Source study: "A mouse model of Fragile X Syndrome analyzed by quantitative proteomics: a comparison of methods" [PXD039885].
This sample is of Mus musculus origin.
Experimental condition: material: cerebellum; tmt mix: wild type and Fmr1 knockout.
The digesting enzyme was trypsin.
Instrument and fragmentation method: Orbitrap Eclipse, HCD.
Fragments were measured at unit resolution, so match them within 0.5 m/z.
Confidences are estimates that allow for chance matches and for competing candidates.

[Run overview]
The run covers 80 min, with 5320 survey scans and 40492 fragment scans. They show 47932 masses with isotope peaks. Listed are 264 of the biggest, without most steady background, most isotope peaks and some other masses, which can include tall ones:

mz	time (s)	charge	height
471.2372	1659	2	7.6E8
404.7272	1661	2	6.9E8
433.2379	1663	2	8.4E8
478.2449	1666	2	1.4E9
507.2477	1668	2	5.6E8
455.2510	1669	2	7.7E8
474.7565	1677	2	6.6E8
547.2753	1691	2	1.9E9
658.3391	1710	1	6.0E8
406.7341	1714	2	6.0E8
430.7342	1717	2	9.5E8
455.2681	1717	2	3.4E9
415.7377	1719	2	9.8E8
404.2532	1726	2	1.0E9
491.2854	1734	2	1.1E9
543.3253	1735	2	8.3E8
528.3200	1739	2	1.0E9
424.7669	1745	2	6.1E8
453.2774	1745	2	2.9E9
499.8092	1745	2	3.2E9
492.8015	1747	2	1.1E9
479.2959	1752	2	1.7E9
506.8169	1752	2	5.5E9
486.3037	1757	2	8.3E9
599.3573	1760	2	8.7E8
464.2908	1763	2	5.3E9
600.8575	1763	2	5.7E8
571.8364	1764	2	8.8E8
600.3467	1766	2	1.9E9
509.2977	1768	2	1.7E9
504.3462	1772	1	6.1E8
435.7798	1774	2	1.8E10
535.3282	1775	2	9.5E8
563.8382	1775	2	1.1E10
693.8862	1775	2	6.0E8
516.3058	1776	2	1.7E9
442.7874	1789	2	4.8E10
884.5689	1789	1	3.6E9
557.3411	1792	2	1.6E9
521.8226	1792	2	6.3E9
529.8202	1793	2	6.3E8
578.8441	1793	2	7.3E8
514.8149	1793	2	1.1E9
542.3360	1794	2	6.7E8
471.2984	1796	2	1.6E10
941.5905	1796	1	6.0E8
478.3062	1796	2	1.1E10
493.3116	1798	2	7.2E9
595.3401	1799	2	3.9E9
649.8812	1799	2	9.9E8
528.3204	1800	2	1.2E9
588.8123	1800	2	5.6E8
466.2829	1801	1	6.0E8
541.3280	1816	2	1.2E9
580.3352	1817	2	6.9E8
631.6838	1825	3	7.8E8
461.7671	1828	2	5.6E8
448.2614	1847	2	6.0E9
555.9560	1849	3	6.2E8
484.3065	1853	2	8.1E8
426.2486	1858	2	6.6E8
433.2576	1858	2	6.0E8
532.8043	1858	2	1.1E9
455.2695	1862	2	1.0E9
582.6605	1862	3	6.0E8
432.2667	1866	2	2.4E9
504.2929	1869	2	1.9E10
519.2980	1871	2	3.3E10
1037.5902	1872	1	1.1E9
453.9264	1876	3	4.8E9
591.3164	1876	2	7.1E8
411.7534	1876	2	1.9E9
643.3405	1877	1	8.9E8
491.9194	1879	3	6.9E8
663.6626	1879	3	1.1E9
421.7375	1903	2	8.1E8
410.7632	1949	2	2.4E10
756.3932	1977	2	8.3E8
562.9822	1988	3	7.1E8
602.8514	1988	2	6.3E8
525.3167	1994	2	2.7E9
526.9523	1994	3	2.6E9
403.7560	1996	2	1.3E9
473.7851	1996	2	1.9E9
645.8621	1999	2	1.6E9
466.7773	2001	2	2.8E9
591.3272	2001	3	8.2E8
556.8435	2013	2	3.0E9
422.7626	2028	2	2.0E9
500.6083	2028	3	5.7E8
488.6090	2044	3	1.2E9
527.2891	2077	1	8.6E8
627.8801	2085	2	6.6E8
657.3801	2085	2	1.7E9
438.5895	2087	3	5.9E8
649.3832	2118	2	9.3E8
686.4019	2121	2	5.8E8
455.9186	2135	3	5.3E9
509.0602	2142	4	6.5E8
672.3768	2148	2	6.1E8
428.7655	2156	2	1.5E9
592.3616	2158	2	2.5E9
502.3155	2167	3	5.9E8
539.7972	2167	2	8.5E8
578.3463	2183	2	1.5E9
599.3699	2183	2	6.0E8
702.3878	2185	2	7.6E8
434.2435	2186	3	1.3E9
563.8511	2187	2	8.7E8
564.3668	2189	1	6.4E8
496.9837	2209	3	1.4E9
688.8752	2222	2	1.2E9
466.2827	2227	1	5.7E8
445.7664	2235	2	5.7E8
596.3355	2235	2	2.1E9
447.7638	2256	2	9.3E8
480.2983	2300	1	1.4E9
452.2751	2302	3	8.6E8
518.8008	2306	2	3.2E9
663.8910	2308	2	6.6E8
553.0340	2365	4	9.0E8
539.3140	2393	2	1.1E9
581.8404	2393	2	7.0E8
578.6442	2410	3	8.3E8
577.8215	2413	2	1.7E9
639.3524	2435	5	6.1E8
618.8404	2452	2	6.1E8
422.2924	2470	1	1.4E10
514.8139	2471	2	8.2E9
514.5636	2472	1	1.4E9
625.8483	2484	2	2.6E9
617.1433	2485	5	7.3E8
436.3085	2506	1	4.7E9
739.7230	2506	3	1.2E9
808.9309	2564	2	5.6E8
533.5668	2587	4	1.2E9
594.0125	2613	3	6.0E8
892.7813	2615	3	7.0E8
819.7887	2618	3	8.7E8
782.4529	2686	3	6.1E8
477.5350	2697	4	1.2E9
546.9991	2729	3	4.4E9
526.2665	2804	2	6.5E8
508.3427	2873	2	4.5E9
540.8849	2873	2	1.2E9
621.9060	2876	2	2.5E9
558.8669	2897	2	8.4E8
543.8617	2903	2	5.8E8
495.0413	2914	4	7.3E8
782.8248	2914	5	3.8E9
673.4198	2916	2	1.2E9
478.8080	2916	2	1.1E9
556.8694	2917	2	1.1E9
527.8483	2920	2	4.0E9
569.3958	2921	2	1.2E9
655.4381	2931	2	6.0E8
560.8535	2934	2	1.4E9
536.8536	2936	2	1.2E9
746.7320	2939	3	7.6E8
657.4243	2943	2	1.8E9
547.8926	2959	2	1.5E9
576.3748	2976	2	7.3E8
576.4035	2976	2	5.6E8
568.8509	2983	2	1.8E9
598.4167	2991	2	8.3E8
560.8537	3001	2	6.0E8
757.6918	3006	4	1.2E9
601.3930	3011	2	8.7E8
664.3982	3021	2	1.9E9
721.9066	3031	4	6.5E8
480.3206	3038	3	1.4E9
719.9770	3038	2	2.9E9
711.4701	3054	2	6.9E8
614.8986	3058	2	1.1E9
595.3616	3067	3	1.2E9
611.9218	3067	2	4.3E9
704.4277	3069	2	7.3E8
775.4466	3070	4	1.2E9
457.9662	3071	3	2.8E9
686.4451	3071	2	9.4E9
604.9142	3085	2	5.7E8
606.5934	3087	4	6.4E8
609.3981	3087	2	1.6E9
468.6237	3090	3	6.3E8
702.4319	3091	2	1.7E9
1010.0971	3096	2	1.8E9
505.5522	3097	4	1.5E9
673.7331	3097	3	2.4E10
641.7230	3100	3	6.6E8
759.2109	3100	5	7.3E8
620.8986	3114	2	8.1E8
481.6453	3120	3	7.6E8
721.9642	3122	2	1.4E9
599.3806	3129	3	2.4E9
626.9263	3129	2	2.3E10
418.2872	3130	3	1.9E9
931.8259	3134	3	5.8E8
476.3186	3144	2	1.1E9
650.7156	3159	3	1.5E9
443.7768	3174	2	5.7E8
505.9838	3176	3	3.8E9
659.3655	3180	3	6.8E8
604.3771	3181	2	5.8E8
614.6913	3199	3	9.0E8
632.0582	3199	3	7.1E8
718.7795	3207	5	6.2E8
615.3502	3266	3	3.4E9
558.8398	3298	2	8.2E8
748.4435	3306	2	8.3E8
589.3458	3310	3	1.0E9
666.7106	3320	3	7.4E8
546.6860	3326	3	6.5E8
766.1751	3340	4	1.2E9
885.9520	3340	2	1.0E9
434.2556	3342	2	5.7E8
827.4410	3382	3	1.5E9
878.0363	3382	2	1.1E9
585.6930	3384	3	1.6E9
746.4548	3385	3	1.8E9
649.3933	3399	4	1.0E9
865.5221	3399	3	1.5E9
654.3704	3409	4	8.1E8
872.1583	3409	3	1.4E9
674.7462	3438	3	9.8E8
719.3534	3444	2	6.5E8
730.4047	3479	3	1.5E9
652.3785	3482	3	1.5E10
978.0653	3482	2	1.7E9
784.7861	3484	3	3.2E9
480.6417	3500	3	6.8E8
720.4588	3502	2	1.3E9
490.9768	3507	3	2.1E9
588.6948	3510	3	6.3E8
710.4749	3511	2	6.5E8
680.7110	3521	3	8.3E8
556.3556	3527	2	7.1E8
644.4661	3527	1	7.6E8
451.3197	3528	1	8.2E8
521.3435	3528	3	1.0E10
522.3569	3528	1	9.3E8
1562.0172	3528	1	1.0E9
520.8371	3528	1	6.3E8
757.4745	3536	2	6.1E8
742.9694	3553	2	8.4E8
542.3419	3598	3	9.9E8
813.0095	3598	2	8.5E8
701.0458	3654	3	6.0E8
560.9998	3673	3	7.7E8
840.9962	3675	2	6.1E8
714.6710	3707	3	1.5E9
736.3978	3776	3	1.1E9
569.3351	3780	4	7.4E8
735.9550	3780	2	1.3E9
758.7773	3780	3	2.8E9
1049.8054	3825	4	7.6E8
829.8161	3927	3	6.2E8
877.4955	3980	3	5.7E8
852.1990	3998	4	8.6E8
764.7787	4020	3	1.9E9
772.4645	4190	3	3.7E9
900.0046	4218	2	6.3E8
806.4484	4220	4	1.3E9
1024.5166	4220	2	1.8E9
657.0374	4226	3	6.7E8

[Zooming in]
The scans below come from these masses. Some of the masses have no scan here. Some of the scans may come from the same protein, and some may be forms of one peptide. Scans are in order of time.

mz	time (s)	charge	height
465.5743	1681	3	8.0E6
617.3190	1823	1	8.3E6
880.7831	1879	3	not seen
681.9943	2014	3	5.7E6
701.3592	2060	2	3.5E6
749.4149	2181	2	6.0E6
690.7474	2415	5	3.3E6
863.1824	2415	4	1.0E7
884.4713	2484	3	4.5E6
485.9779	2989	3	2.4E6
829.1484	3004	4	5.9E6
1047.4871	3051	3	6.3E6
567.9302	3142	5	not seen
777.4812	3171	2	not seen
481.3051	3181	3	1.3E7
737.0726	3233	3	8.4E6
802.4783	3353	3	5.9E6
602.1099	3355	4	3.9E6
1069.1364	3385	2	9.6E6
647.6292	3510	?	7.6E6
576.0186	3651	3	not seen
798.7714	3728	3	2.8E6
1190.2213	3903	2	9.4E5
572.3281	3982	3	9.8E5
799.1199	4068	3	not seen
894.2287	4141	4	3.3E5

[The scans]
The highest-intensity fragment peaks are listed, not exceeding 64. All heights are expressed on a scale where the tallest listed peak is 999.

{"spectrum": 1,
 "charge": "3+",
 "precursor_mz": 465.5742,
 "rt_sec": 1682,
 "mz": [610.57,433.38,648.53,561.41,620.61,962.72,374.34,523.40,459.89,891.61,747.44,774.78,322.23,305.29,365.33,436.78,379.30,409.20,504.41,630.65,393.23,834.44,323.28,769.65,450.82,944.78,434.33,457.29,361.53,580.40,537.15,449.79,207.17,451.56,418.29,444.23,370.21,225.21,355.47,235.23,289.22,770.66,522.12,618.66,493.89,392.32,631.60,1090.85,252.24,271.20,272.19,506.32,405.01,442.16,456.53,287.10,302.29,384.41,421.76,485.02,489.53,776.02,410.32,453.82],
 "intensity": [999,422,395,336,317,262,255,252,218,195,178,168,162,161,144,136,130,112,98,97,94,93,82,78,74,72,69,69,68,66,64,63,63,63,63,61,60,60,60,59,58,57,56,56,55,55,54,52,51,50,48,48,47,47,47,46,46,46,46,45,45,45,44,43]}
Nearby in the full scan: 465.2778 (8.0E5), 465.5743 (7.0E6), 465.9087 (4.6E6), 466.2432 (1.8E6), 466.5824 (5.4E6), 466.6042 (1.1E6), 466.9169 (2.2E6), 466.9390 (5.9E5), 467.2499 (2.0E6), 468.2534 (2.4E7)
Marked peaks: 322.23 -> y2 +FR, 523.40 -> y4 +NS, 747.44 -> y6 +HS, 374.34 -> y6++, 834.44 -> y7 +S, 891.61 -> y8 +G, 433.38 -> b1 +[TMTpro]-Q, 504.41 -> b2 +A, 561.41 -> b3 +G, 648.53 -> b4 +S, 393.23 -> b5++ +H, 436.78 -> b6++ +S, 493.89 -> b7++ +N, 305.29 -> y2-NH3, 392.32 -> y3-NH3, 506.32 -> y4-NH3, 365.33 -> y6-H2O++, 610.57 -> y5 or b9++, 459.89 -> p-H2O+++, 434.33 -> b1 isotope
Sequence: [TMTpro]-QAGSHSNSFR, probability 99%
Protein: Receptor-type tyrosine-protein phosphatase alpha (Ptpra, Q91V35)

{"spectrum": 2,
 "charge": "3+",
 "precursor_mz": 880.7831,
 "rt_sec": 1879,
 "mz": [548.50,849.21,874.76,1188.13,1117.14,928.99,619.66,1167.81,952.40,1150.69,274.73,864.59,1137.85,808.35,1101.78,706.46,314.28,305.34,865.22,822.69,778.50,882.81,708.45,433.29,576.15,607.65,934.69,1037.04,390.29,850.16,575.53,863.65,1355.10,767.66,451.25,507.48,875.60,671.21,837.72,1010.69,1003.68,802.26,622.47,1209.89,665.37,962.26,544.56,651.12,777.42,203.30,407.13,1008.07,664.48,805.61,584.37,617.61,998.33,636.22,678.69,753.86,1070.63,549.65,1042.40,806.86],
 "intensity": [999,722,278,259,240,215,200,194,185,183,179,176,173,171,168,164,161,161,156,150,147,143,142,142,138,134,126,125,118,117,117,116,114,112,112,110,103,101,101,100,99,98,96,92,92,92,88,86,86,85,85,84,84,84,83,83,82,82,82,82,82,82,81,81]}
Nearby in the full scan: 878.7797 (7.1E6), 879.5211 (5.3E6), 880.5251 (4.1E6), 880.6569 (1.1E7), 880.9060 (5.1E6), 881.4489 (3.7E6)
Marked peaks: 548.50 -> y2 +PK[TMTpro], 619.66 -> y3 +A, 706.46 -> y4 +S, 777.42 -> y5 +A, 874.76 -> y6 +P, 1003.68 -> y7 +E, 664.48 -> b4, 778.50 -> b5 +N, 952.40 -> b7 +SS, 1167.81 -> b9 +NT, 1150.69 -> b9-NH3, 451.25 -> y1 or a2, 549.65 -> y2 isotope, 875.60 -> y6 isotope
Sequence: [TMTpro]-SSQGNSSNTQSAPSEPASAPK[TMTpro], probability 99%
Protein: Protein kinase C binding protein 1 (Zmynd8, Q80Y82)

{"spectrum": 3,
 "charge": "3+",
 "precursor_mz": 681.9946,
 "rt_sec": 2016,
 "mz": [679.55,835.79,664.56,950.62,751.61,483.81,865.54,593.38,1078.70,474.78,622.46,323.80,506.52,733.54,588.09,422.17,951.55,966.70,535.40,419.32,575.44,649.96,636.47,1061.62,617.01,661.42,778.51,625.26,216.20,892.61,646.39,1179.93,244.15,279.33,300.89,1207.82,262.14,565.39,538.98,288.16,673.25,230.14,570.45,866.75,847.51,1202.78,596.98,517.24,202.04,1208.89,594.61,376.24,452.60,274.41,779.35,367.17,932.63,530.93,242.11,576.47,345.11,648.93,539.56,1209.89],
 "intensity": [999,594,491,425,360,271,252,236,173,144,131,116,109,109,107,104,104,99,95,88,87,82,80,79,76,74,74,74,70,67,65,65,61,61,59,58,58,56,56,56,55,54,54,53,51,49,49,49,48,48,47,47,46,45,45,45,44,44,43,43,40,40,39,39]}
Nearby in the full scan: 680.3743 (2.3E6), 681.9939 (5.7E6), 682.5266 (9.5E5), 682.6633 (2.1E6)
Marked peaks: 422.17 -> y3 +C[Carbamidomethyl]SR, 535.40 -> y4 +L, 622.46 -> y5 +S, 679.55 -> y6 +G, 778.51 -> y7 +V, 950.62 -> y9 +DG, 1078.70 -> y10 +Q, 419.32 -> b1 +[TMTpro]-N, 506.52 -> b2 +S, 593.38 -> b3 +S, 664.56 -> b4 +A, 751.61 -> b5 +S, 865.54 -> b6 +N, 966.70 -> b7 +T, 661.42 -> y6-H2O, 932.63 -> y9-H2O, 1061.62 -> y10-NH3, 575.44 -> b3-H2O, 733.54 -> b5-H2O, 847.51 -> b6-H2O, 538.98 -> b8-H2O++, 779.35 -> y7 isotope, 951.55 -> y9 isotope
Sequence: [TMTpro]-NSSASNTQDGVGSLC[Carbamidomethyl]SR, probability 99%
Protein: Paxillin (Pxn, Q8VI36)

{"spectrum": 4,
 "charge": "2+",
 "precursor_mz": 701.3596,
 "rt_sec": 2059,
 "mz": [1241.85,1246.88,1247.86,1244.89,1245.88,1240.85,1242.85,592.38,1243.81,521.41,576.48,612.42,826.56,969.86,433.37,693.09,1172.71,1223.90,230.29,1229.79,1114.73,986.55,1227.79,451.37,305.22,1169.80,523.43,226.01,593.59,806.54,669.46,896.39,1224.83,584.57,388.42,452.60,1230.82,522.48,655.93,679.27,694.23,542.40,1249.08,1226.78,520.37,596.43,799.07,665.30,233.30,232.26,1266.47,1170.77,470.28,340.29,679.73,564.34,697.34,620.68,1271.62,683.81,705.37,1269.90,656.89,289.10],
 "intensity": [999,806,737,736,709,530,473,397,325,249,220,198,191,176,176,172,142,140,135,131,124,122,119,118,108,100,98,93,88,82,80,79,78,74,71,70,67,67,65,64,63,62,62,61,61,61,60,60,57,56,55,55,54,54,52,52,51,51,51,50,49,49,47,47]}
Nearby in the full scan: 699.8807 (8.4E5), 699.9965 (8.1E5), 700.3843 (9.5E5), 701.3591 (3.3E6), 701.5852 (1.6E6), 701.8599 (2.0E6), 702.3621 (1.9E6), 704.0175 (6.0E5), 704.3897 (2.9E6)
Marked peaks: 576.48 -> y4, 705.37 -> y5 +E, 806.54 -> y6 +T, 433.37 -> b1 +[TMTpro]-Q, 596.43 -> b2 +Y, 826.56 -> b4 +TE, 986.55 -> b5 +C[Carbamidomethyl], 1114.73 -> b6 +Q, 1227.79 -> b7 +L, 669.46 -> a3
Sequence: [TMTpro]-QYTEC[Carbamidomethyl]QLR, probability 90%
Protein: TP53-binding protein 1 (Tp53bp1, P70399)

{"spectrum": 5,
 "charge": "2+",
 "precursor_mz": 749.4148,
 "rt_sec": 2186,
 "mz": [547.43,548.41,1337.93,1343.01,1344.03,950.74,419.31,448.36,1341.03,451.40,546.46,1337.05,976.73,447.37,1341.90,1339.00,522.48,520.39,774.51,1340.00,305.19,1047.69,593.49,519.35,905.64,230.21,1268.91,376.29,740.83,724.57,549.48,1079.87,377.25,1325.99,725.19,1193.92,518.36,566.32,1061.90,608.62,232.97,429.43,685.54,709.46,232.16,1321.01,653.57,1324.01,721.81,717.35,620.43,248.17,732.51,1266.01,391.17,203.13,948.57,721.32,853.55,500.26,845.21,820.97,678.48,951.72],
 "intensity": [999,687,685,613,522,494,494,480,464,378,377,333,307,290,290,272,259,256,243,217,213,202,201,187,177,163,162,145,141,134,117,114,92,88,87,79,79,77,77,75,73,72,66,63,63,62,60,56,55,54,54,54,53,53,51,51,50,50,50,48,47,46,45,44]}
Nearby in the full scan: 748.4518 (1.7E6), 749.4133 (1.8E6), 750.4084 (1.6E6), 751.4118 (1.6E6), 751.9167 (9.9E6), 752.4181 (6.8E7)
Marked peaks: 451.40 -> y1 +K[TMTpro], 522.48 -> y2 +A, 593.49 -> y3 +A, 724.57 -> y4 +M, 853.55 -> y5 +E, 950.74 -> y6 +P, 1079.87 -> y7 +E, 419.31 -> b1 +[TMTpro]-N, 774.51 -> b4 +EPE, 905.64 -> b5 +M, 976.73 -> b6 +A, 1047.69 -> b7 +A, 520.39 -> a2, 948.57 -> a6, 740.83 -> p-H2O++, 951.72 -> y6 isotope
Sequence: [TMTpro]-NEPEMAAK[TMTpro], probability 99%
Protein: Alpha-2-macroglobulin receptor-associated protein (Lrpap1, P55302)

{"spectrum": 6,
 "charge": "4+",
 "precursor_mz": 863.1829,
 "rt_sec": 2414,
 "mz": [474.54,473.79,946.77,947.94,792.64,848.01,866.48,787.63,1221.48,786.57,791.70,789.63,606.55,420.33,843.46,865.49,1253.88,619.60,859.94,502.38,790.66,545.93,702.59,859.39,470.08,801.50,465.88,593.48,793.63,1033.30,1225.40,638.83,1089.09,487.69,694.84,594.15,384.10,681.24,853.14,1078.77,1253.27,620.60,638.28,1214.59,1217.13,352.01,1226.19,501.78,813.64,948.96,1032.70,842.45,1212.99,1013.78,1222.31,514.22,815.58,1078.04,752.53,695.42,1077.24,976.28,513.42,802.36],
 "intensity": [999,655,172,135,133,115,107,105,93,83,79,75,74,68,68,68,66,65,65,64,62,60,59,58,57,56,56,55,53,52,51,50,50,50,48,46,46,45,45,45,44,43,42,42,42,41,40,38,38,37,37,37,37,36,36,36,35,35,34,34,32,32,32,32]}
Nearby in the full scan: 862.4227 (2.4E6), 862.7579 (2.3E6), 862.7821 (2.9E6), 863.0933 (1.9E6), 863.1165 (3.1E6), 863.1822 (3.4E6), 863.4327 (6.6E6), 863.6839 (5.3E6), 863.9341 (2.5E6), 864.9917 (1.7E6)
Marked peaks: 946.77 -> y5, 473.79 -> y5++, 853.14 -> y12++, 420.33 -> b1 +[TMTpro]-D, 865.49 -> b5
Sequence: [TMTpro]-DAQM[Oxidation]VHSNALNEDTQDELGDPRLEK[TMTpro], probability 98%
Protein: Alpha-2-macroglobulin receptor-associated protein (Lrpap1, P55302)

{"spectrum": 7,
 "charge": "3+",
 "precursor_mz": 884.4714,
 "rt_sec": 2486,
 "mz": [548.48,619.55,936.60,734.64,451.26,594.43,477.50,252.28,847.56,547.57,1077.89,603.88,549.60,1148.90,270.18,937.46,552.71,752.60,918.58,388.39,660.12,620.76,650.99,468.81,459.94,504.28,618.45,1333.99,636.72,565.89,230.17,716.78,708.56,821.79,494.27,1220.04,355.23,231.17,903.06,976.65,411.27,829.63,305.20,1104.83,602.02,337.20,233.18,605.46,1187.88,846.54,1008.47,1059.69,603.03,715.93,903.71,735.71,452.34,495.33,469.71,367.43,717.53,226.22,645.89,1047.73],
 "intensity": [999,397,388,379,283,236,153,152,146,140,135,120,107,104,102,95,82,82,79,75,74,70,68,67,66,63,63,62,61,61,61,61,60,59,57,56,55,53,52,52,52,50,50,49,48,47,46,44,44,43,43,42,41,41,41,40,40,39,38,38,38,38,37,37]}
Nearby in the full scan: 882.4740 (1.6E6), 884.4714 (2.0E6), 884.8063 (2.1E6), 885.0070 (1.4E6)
Marked peaks: 451.26 -> y1 +K[TMTpro], 548.48 -> y2 +P, 619.55 -> y3 +A, 734.64 -> y4 +D, 847.56 -> y5 +I, 976.65 -> y6 +E, 1077.89 -> y7 +T, 1148.90 -> y8 +A, 1333.99 -> y10 +NA, 605.46 -> b3 +GDK[TMTpro], 936.60 -> b6 +ESD, 1104.83 -> b8 +PA, 552.71 -> b8++, 660.12 -> b10++ +TI, 752.60 -> b12++ +NA, 903.06 -> b15++ +ATE, 1059.69 -> y7-H2O, 918.58 -> b6-H2O, 594.43 -> b9-H2O++, 452.34 -> y1 isotope, 549.60 -> y2 isotope, 735.71 -> y4 isotope, 937.46 -> b6 isotope
Sequence: GDK[TMTpro]ESDPATINAATEIDAPK[TMTpro], probability 99%
Protein: Tenascin (Tnc, Q80YX1)

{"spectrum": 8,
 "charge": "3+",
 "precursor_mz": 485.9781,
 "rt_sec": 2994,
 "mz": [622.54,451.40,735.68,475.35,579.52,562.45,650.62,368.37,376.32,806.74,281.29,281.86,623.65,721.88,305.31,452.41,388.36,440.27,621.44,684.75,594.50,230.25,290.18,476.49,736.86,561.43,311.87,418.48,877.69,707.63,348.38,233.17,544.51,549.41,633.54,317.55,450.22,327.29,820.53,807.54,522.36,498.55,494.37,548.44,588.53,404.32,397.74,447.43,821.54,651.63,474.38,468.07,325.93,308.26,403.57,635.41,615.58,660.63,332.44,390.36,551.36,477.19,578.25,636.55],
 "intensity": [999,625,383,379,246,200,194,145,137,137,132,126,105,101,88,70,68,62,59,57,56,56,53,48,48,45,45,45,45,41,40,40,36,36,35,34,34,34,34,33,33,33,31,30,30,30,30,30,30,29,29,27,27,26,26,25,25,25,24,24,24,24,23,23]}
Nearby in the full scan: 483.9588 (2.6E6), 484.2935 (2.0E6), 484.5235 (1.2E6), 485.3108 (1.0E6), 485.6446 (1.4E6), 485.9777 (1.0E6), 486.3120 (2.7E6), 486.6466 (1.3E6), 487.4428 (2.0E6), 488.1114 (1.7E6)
Marked peaks: 451.40 -> y1 +K[TMTpro], 579.52 -> y2 +Q, 650.62 -> y3 +A, 376.32 -> b1 +[TMTpro]-A, 475.35 -> b2 +V, 622.54 -> b3 +F, 735.68 -> b4 +L, 368.37 -> b4++, 806.74 -> b5 +A, 877.69 -> b6 +A, 562.45 -> y2-NH3, 348.38 -> a1, 447.43 -> a2, 594.50 -> a3, 452.41 -> y1 isotope, 476.49 -> b2 isotope, 623.65 -> b3 isotope, 651.63 -> y3 isotope, 736.86 -> b4 isotope
Sequence: [TMTpro]-AVFLAAQK[TMTpro], probability 99%
Protein: Large ribosomal subunit protein uL11m (Mrpl11, Q9CQF0)

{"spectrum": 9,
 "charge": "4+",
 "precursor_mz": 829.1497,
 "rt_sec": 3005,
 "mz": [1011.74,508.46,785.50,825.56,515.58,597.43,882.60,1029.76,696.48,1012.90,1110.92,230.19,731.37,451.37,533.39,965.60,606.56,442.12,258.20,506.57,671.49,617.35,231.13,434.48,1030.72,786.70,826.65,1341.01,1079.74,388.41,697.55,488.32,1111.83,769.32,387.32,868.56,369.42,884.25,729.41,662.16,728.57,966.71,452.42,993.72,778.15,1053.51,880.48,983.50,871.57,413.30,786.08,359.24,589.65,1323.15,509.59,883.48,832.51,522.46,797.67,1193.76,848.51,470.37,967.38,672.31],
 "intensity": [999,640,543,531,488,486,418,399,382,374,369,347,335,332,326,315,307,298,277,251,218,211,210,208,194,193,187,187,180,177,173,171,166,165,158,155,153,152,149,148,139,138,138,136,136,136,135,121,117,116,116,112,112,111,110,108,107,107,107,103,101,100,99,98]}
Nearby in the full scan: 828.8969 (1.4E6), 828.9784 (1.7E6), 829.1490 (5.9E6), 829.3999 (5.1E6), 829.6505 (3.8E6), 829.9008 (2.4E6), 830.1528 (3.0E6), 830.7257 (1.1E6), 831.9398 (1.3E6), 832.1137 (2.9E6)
Marked peaks: 451.37 -> y1 +K[TMTpro], 508.46 -> y2 +G, 671.49 -> y3 +Y, 728.57 -> y4 +G, 785.50 -> y5 +G, 1029.76 -> y7 +PM[Oxidation], 880.48 -> y13++, 533.39 -> b2 +[TMTpro]-EV, 696.48 -> b3 +Y, 825.56 -> b4 +E, 882.60 -> b5 +G, 1110.92 -> b7 +EV, 606.56 -> b8++ +T, 1193.76 -> b8-H2O, 434.48 -> b1 or y1-NH3, 515.58 -> y7++ or b2-H2O, 1011.74 -> b6 or y7-H2O, 452.42 -> y1 isotope, 509.59 -> y2 isotope, 672.31 -> y3 isotope, 697.55 -> b3 isotope, 883.48 -> b5 isotope, 1030.72 -> y7 isotope, 1111.83 -> b7 isotope
Sequence: [TMTpro]-EVYEGEVTELTPC[Carbamidomethyl]ETENPM[Oxidation]GGYGK[TMTpro], probability 99%
Protein: RuvB-like 1 (Ruvbl1, P60122)

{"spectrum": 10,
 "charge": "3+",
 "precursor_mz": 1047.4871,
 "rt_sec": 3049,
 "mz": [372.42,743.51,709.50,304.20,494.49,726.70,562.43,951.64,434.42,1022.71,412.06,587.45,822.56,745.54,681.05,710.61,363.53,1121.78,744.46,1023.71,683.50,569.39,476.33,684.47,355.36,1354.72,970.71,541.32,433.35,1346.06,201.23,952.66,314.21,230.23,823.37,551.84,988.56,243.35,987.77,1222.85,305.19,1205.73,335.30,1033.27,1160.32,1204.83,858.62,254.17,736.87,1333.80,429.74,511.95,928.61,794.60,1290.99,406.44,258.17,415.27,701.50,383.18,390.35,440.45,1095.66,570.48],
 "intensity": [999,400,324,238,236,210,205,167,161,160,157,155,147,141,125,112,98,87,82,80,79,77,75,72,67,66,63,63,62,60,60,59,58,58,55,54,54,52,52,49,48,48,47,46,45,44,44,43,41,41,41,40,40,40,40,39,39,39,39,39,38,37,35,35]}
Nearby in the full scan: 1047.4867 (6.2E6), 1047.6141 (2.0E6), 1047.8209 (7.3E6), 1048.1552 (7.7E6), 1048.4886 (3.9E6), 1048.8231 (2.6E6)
Marked peaks: 304.20 -> y2 +ER, 433.35 -> y3 +E, 743.51 -> y6 +GPR, 372.42 -> y6++, 858.62 -> y7 +D, 494.49 -> y8++ +E, 551.84 -> y9++ +D, 681.05 -> y11++ +EE, 745.54 -> y12++ +E, 1095.66 -> y20++, 1160.32 -> y21++ +E, 434.42 -> b1 +[TMTpro]-E, 562.43 -> b2 +Q, 709.50 -> b3 +F, 822.56 -> b4 +I, 412.06 -> b4++, 951.64 -> b5 +E, 1022.71 -> b6 +A, 1121.78 -> b7 +V, 1222.85 -> b8 +T, 415.27 -> y3-H2O, 1204.83 -> b8-H2O, 1205.73 -> b8-NH3, 406.44 -> a1, 710.61 -> b3 isotope, 744.46 -> y6 isotope, 823.37 -> b4 isotope, 952.66 -> b5 isotope, 1023.71 -> b6 isotope
Sequence: [TMTpro]-EQFIEAVTVSAGDEEEDEDGPREER, probability 99%
Protein: Sodium/calcium exchanger 2 (Slc8a2, Q8K596)

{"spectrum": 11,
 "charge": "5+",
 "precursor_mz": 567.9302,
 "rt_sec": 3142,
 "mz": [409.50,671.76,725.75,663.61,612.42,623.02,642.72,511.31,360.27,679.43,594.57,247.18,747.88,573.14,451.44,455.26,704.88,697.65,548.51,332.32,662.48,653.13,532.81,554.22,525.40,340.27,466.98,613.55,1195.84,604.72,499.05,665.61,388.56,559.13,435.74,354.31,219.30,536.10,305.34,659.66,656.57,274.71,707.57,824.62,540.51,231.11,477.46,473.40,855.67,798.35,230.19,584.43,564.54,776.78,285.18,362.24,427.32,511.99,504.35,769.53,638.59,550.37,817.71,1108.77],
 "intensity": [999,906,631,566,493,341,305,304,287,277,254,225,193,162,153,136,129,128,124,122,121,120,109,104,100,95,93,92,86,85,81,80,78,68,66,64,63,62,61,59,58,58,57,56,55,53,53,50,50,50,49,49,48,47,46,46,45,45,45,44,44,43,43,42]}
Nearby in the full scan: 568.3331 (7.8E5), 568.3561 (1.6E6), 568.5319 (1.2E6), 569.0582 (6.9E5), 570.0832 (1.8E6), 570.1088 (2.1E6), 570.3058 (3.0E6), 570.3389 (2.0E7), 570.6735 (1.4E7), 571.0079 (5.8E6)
Marked peaks: 451.44 -> y1 +K[TMTpro], 548.51 -> y2 +P, 817.71 -> y4 +LR, 409.50 -> y4++, 466.98 -> y5++ +D, 573.14 -> y7++ +LV, 747.88 -> y10++ +HLV, 499.05 -> y10+++, 798.35 -> y11++ +T, 532.81 -> y11+++, 855.67 -> y12++ +D, 604.72 -> y13+++ +T, 642.72 -> y15+++ +GG, 704.88 -> y17+++ +VS, 362.24 -> b1 +[TMTpro]-G, 525.40 -> b2 +Y, 612.42 -> b3 +S, 824.62 -> b5 +LV, 707.57 -> b4-H2O, 1108.77 -> b9-H2O, 584.43 -> a3, 671.76 -> y16+++ or b11++, 613.55 -> b3 isotope
Sequence: [TMTpro]-GYSLVSGGTDTHLVLVDLRPK[TMTpro], probability 99%
Protein: Serine hydroxymethyltransferase, mitochondrial (Shmt2, Q9CZN7)

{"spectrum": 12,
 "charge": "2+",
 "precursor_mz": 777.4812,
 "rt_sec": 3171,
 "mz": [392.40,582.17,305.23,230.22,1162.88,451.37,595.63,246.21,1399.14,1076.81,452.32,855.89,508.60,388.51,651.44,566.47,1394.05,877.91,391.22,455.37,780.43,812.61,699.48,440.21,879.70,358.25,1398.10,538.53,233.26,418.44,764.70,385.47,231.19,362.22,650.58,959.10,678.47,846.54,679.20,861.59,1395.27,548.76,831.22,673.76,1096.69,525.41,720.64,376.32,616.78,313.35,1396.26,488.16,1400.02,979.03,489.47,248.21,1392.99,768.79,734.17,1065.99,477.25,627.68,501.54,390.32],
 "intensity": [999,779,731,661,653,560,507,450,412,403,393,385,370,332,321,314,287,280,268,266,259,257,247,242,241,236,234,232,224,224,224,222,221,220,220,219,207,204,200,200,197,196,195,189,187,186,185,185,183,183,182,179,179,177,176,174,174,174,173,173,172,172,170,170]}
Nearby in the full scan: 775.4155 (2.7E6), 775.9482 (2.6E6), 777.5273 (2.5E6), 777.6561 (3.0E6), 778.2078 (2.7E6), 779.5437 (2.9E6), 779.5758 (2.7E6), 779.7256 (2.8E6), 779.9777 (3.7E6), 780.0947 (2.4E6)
Marked peaks: 451.37 -> y1 +K[TMTpro], 508.60 -> y2 +G, 595.63 -> y3 +S, 855.89 -> y5 +FL, 1065.99 -> y7 +PI, 1162.88 -> y8 +P, 582.17 -> y8++, 392.40 -> b1 +[TMTpro]-S, 489.47 -> b2 +P, 699.48 -> b4 +PI, 846.54 -> b5 +F, 768.79 -> p-H2O++
Sequence: [TMTpro]-SPPIFLSGK[TMTpro], probability 98%
Protein: General transcription factor II-I (Gtf2i, Q3UHU8)

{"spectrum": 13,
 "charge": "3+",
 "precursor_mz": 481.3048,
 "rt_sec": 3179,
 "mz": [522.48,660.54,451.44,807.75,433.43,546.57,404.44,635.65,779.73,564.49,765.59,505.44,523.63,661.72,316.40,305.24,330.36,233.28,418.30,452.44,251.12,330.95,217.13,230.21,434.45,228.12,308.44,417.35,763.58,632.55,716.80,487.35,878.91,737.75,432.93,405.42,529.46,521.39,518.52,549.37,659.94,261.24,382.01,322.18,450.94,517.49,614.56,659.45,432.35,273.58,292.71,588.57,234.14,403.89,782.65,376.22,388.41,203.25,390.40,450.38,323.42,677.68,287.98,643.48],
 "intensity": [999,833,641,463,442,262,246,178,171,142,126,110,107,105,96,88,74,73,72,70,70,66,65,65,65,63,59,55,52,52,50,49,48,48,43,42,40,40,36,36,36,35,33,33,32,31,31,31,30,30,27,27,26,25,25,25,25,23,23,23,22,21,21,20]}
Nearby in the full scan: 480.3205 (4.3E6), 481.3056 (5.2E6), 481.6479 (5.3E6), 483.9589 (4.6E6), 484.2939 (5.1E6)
Marked peaks: 451.44 -> y1 +K[TMTpro], 522.48 -> y2 +A, 635.65 -> y3 +L, 782.65 -> y4 +F, 433.43 -> b1 +[TMTpro]-Q, 546.57 -> b2 +L, 660.54 -> b3 +N, 807.75 -> b4 +F, 404.44 -> b4++, 765.59 -> y4-NH3, 529.46 -> b2-NH3, 643.48 -> b3-NH3, 518.52 -> a2, 632.55 -> a3, 505.44 -> y6++ or y2-NH3, 452.44 -> y1 isotope, 523.63 -> y2 isotope, 661.72 -> b3 isotope
Sequence: [TMTpro]-QLNFLAK[TMTpro], probability 99%
Protein: Scaffold protein ILK (Ilk, O55222)

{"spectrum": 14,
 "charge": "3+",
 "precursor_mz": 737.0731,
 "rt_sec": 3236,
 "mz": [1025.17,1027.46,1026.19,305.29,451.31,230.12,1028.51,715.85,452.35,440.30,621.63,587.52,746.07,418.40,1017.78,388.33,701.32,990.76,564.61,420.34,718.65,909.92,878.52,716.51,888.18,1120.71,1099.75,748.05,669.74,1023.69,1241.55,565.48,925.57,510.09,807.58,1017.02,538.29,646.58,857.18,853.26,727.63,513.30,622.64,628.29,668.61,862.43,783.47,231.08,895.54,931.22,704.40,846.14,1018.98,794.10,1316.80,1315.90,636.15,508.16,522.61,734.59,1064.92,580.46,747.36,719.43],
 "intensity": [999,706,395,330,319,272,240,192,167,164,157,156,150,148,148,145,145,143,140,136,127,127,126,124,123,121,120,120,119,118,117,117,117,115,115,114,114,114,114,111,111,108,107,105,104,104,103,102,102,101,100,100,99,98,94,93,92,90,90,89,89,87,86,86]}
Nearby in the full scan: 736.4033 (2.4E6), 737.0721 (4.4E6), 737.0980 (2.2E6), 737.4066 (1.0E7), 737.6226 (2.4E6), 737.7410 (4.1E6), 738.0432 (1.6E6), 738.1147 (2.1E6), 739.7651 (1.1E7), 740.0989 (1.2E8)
Marked peaks: no ion series assigned
Sequence: none found

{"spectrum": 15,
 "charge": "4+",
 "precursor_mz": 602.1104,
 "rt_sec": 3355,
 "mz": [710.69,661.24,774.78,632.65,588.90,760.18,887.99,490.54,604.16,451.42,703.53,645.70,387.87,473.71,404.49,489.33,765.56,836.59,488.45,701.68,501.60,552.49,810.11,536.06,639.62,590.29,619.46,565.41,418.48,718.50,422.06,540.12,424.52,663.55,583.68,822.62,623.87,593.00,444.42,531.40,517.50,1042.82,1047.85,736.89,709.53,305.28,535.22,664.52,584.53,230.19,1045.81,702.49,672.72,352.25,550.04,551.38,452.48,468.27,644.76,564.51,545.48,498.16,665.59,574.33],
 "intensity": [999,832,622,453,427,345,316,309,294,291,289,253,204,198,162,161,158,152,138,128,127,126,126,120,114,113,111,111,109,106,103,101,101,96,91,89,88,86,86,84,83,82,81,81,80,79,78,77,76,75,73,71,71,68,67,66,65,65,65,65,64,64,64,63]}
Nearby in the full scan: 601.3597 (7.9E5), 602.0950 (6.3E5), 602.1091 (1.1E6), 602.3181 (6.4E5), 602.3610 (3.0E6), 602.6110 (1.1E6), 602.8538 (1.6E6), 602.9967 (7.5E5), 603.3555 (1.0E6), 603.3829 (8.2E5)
Marked peaks: 488.45 -> y4, 545.48 -> y5 +G, 836.59 -> y8 +PPP, 632.65 -> y12++, 661.24 -> y13++ +G, 710.69 -> y14++ +V, 760.18 -> y15++ +V, 404.49 -> b1 +[TMTpro]-V, 517.50 -> b2 +L, 703.53 -> b4 +AD, 774.78 -> b5 +A, 887.99 -> b6 +L
Sequence: [TMTpro]-VLADALVVGPSSRPPPGLSLR, probability 99%
Protein: Prostaglandin F2 receptor negative regulator (Ptgfrn, Q9WV91)

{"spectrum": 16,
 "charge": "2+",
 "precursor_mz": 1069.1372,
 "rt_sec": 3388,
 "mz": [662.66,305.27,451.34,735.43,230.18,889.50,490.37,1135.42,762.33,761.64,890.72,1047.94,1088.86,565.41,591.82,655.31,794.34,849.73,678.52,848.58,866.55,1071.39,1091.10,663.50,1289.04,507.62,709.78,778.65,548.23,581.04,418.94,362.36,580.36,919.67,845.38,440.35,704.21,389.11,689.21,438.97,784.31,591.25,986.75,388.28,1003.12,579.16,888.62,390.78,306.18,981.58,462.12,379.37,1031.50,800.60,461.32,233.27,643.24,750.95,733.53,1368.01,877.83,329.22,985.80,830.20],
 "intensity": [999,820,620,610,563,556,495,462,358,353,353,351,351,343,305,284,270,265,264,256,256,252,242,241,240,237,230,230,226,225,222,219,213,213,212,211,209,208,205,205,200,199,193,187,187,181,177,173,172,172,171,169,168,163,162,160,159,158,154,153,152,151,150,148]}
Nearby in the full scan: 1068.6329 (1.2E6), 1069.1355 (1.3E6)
Marked peaks: 451.34 -> y1 +K[TMTpro], 565.41 -> y2 +N, 678.52 -> y3 +L, 735.43 -> y4 +G, 848.58 -> y5 +L, 919.67 -> y6 +A, 1047.94 -> y7 +Q, 362.36 -> b1 +[TMTpro]-G, 490.37 -> b2 +Q, 591.25 -> b3 +T, 662.66 -> b4 +A, 761.64 -> b5 +V, 889.50 -> b6 +Q, 733.53 -> a5, 663.50 -> b4 isotope
Sequence: [TMTpro]-GQTAVQISQALGLNK[TMTpro] with an M+1 precursor, probability 99%
Protein: Leukocyte elastase inhibitor (Serpinb9, O08797)

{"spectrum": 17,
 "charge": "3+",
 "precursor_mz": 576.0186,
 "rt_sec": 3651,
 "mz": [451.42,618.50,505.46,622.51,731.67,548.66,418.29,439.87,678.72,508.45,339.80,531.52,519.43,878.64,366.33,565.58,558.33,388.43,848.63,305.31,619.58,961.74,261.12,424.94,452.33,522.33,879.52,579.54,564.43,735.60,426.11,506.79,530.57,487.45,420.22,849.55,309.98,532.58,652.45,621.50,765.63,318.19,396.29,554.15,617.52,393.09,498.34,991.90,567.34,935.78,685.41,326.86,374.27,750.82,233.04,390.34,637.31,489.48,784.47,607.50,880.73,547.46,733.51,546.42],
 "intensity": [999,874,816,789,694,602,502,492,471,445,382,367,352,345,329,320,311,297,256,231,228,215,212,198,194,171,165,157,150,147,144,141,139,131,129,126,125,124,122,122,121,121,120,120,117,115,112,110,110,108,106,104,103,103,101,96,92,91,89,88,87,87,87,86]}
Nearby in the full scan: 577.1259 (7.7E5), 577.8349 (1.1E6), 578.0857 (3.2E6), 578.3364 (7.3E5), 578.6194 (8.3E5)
Marked peaks: 451.42 -> y1 +K[TMTpro], 565.58 -> y2 +N, 622.51 -> y3 +G, 735.60 -> y4 +L, 848.63 -> y5 +L, 424.94 -> y5++, 498.34 -> y6++ +M[Oxidation], 519.43 -> b2 +[TMTpro]-DV, 618.50 -> b3 +V, 731.67 -> b4 +I, 878.64 -> b5 +M[Oxidation], 439.87 -> b5++, 547.46 -> y2-H2O, 487.45 -> b6-H2O++, 452.33 -> y1 isotope, 619.58 -> b3 isotope, 849.55 -> y5 isotope, 879.52 -> b5 isotope
Sequence: [TMTpro]-DVVIM[Oxidation]LLGNK[TMTpro], probability 80%; else [TMTpro]-DVVLM[Oxidation]LLGNK[TMTpro], probability 20%
The sequence fits with Ile and with Leu.
Protein: Ras-related protein Rab-37 (Rab37, Q9JKM7) (or a close relative)

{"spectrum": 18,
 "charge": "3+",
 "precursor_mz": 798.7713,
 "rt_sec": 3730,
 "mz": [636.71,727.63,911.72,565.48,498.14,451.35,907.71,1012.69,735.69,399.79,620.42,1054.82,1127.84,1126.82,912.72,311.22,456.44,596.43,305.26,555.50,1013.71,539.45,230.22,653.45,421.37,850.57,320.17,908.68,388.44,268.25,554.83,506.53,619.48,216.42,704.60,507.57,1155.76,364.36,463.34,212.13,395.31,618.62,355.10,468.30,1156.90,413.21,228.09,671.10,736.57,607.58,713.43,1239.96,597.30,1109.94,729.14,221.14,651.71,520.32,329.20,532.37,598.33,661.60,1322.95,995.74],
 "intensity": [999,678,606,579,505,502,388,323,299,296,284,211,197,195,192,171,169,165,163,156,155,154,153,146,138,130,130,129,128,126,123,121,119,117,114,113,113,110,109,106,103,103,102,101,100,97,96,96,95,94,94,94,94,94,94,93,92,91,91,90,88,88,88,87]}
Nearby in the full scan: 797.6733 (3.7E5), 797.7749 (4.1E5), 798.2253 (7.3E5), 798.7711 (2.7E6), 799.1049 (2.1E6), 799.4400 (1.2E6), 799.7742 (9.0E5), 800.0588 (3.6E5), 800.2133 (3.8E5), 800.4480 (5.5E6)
Marked peaks: 451.35 -> y1 +K[TMTpro], 565.48 -> y2 +N, 636.71 -> y3 +A, 735.69 -> y4 +V, 850.57 -> y5 +D, 907.71 -> y6 +G, 1054.82 -> y7 +F, 1155.76 -> y8 +T, 539.45 -> b2 +[TMTpro]-YA, 596.43 -> b3 +G, 727.63 -> b4 +M, 911.72 -> b6 +AL, 1012.69 -> b7 +T, 1126.82 -> b8 +N, 1239.96 -> b9 +L, 671.10 -> b10++ +T, 618.62 -> y3-H2O, 736.57 -> y4 isotope, 908.68 -> y6 isotope, 912.72 -> b6 isotope, 1013.71 -> b7 isotope, 1156.90 -> y8 isotope
Sequence: [TMTpro]-YAGMALTNLTFGDVANK[TMTpro], probability 99%
Protein: Adenomatous polyposis coli protein (Apc, Q61315)

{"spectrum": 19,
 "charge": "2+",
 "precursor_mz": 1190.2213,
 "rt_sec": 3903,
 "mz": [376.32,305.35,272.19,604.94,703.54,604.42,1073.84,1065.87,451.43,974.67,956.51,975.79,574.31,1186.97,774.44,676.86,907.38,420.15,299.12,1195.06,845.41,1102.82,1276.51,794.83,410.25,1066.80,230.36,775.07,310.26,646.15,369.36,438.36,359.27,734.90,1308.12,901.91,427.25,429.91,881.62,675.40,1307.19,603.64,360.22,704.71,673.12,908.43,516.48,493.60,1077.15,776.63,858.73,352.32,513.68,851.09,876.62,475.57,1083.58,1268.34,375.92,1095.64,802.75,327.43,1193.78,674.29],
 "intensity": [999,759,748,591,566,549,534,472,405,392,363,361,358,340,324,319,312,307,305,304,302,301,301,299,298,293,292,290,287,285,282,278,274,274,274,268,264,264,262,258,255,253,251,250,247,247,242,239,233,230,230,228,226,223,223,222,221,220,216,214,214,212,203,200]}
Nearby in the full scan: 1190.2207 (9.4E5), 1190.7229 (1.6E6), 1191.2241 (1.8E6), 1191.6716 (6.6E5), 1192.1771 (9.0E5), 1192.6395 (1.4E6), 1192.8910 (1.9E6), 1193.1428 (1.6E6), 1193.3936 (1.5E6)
Marked peaks: 272.19 -> y2 +PR, 1065.87 -> y10, 1193.78 -> y11 +Q, 376.32 -> b1 +[TMTpro]-A, 475.57 -> b2 +V, 604.42 -> b3 +E, 703.54 -> b4 +V, 774.44 -> b5 +A, 974.67 -> b7 +TV, 1073.84 -> b8 +V, 1186.97 -> b9 +I, 956.51 -> b7-H2O, 675.40 -> a4, 704.71 -> b4 isotope, 1066.80 -> y10 isotope
Sequence: [TMTpro]-AVEVATVVIQPTALQLAVPR, probability 99%
Protein: Prostaglandin F2 receptor negative regulator (Ptgfrn, Q9WV91)

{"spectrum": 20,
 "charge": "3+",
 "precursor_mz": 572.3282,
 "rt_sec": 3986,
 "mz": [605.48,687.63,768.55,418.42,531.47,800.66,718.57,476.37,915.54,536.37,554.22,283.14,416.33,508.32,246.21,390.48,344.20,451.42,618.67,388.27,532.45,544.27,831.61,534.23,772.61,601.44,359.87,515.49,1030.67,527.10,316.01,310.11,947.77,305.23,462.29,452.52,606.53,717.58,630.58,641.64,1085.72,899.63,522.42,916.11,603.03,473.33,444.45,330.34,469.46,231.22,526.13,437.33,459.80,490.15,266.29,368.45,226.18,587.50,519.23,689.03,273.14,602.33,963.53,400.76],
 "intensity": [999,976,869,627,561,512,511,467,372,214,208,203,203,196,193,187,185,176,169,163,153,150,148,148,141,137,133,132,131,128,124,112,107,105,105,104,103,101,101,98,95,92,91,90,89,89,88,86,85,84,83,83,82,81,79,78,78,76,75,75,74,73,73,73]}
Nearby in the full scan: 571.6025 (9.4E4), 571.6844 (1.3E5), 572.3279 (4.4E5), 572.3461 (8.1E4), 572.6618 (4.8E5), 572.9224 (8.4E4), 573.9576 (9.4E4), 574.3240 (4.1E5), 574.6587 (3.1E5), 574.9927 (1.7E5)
Marked peaks: 246.21 -> y2 +AR, 476.37 -> y4 +TE, 605.48 -> y5 +E, 768.55 -> y6 +Y, 915.54 -> y7 +F, 1085.72 -> y9 +GL, 418.42 -> b1 +[TMTpro]-I, 531.47 -> b2 +I, 266.29 -> b2++, 630.58 -> b3 +V, 687.63 -> b4 +G, 800.66 -> b5 +L, 947.77 -> b6 +F, 587.50 -> y5-H2O, 390.48 -> a1, 532.45 -> b2 isotope, 606.53 -> y5 isotope
Sequence: [TMTpro]-IIVGLFYETEAR, probability 99%
Protein: Gamma-aminobutyric acid type B receptor subunit 1 (Gabbr1, Q9WV18)

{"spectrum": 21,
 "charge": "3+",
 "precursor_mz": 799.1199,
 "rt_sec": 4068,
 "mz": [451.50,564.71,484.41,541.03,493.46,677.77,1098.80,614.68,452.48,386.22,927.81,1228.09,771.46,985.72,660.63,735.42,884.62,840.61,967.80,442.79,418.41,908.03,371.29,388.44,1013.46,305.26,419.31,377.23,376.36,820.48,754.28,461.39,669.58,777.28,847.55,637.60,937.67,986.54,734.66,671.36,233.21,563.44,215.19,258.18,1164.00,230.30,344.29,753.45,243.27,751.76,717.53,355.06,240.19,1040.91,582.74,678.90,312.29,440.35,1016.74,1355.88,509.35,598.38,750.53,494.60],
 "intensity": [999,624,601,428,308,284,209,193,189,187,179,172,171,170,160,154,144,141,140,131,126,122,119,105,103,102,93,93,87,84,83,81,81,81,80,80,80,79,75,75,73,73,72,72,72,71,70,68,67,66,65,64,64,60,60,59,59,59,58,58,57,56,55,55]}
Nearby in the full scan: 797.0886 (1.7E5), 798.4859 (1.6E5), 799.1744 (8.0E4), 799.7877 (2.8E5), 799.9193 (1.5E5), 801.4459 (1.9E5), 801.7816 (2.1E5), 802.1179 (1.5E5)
Marked peaks: 451.50 -> y1 +K[TMTpro], 564.71 -> y2 +L, 677.77 -> y3 +L, 840.61 -> y4 +Y, 927.81 -> y5 +S, 1040.91 -> y6 +L, 376.36 -> b1 +[TMTpro]-A, 771.46 -> b4 +M[Oxidation]TM[Oxidation], 884.62 -> b5 +L, 985.72 -> b6 +T, 493.46 -> b6++, 1098.80 -> b7 +I, 614.68 -> b8++ +E, 1355.88 -> b9 +Q, 660.63 -> y3-NH3, 753.45 -> b4-H2O, 967.80 -> b6-H2O, 541.03 -> b7-H2O++, 669.58 -> b9-H2O++, 452.48 -> y1 isotope, 678.90 -> y3 isotope, 986.54 -> b6 isotope
Sequence: [TMTpro]-AM[Oxidation]TM[Oxidation]LTIEQLSYLLK[TMTpro], probability 99%
Protein: Protein kinase C binding protein 1 (Zmynd8, Q80Y82)

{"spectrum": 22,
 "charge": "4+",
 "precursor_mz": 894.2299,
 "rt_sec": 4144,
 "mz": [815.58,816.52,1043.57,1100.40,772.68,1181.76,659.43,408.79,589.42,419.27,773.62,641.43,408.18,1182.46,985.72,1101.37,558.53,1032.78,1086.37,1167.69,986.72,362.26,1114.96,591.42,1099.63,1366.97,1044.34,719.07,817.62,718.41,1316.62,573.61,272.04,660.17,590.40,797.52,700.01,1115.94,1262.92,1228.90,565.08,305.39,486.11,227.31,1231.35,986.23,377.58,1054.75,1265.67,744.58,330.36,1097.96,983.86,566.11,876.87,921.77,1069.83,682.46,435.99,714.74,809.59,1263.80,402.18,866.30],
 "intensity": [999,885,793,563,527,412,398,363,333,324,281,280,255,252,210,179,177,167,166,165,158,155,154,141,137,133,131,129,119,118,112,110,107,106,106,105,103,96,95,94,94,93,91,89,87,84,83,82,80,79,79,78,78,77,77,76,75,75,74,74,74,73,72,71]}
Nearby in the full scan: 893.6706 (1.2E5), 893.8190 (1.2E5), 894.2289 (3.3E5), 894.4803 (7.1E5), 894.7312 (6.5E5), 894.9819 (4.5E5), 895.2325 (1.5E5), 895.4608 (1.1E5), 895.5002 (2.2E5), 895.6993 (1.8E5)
Marked peaks: 419.27 -> y3 +PFR, 589.42 -> y5 +GI, 718.41 -> y6 +E, 815.58 -> y7 +P, 1114.96 -> y10 +EGL, 362.26 -> b1 +[TMTpro]-G, 558.53 -> b3 +PV, 659.43 -> b4 +T, 330.36 -> b4++, 772.68 -> b5 +I, 1032.78 -> b7 +PY, 1099.63 -> b17++, 305.39 -> y2-NH3, 797.52 -> y7-H2O, 1262.92 -> y22-H2O++, 641.43 -> b4-H2O, 744.58 -> a5, 590.40 -> y5 isotope, 773.62 -> b5 isotope, 1115.94 -> y10 isotope
Sequence: [TMTpro]-GPVTIPYPLFQSHVEDLYVEGLPEGIPFR, probability 90%
Protein: General transcription factor II-I (Gtf2i, Q3UHU8)

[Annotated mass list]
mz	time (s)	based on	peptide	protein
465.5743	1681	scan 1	[TMTpro]-QAGSHSNSFR	Ptpra
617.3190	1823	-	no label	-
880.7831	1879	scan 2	[TMTpro]-SSQGNSSNTQSAPSEPASAPK[TMTpro]	Zmynd8
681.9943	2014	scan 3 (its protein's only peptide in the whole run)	[TMTpro]-NSSASNTQDGVGSLC[Carbamidomethyl]SR	Pxn (rests on one peptide)
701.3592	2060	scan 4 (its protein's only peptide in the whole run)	[TMTpro]-QYTEC[Carbamidomethyl]QLR	Tp53bp1 (rests on one peptide)
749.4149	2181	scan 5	[TMTpro]-NEPEMAAK[TMTpro]	Lrpap1
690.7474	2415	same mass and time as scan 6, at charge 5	[TMTpro]-DAQM[Oxidation]VHSNALNEDTQDELGDPRLEK[TMTpro]	Lrpap1
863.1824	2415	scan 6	[TMTpro]-DAQM[Oxidation]VHSNALNEDTQDELGDPRLEK[TMTpro]	Lrpap1
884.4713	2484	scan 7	GDK[TMTpro]ESDPATINAATEIDAPK[TMTpro]	Tnc
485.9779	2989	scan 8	[TMTpro]-AVFLAAQK[TMTpro]	Mrpl11
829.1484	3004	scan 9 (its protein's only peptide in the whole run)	[TMTpro]-EVYEGEVTELTPC[Carbamidomethyl]ETENPM[Oxidation]GGYGK[TMTpro]	Ruvbl1 (rests on one peptide)
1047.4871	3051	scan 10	[TMTpro]-EQFIEAVTVSAGDEEEDEDGPREER	Slc8a2
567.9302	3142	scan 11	[TMTpro]-GYSLVSGGTDTHLVLVDLRPK[TMTpro]	Shmt2
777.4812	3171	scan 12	[TMTpro]-SPPIFLSGK[TMTpro]	Gtf2i
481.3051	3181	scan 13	[TMTpro]-QLNFLAK[TMTpro]	Ilk
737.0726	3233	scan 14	no label	-
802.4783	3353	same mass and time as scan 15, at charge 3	[TMTpro]-VLADALVVGPSSRPPPGLSLR	Ptgfrn
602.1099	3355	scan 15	[TMTpro]-VLADALVVGPSSRPPPGLSLR	Ptgfrn
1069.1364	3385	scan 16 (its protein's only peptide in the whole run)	[TMTpro]-GQTAVQISQALGLNK[TMTpro] with an M+1 precursor	Serpinb9 (rests on one peptide)
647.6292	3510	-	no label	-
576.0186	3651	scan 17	[TMTpro]-DVVIM[Oxidation]LLGNK[TMTpro] (I or L uncertain)	Rab37 (or a close relative)
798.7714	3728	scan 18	[TMTpro]-YAGMALTNLTFGDVANK[TMTpro]	Apc
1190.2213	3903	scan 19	[TMTpro]-AVEVATVVIQPTALQLAVPR	Ptgfrn
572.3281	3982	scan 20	[TMTpro]-IIVGLFYETEAR	Gabbr1
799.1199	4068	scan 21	[TMTpro]-AM[Oxidation]TM[Oxidation]LTIEQLSYLLK[TMTpro]	Zmynd8
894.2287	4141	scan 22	[TMTpro]-GPVTIPYPLFQSHVEDLYVEGLPEGIPFR	Gtf2i

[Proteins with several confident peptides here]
- Scans 2 and 21: 2 peptides of Protein kinase C binding protein 1 (Zmynd8, Q80Y82). These scans cover residues 169-183 and 1121-1141 of its 1255 residues.
- Scans 5 and 6: 2 peptides of Alpha-2-macroglobulin receptor-associated protein (Lrpap1, P55302). These scans cover residues 43-50 and 132-156 of its 360 residues.
- Scans 12 and 22: 2 peptides of General transcription factor II-I (Gtf2i, Q3UHU8). These scans cover residues 341-369 and 783-791 of its 962 residues.
- Scans 15 and 19: 2 peptides of Prostaglandin F2 receptor negative regulator (Ptgfrn, Q9WV91). These scans cover residues 140-160 and 266-285 of its 879 residues.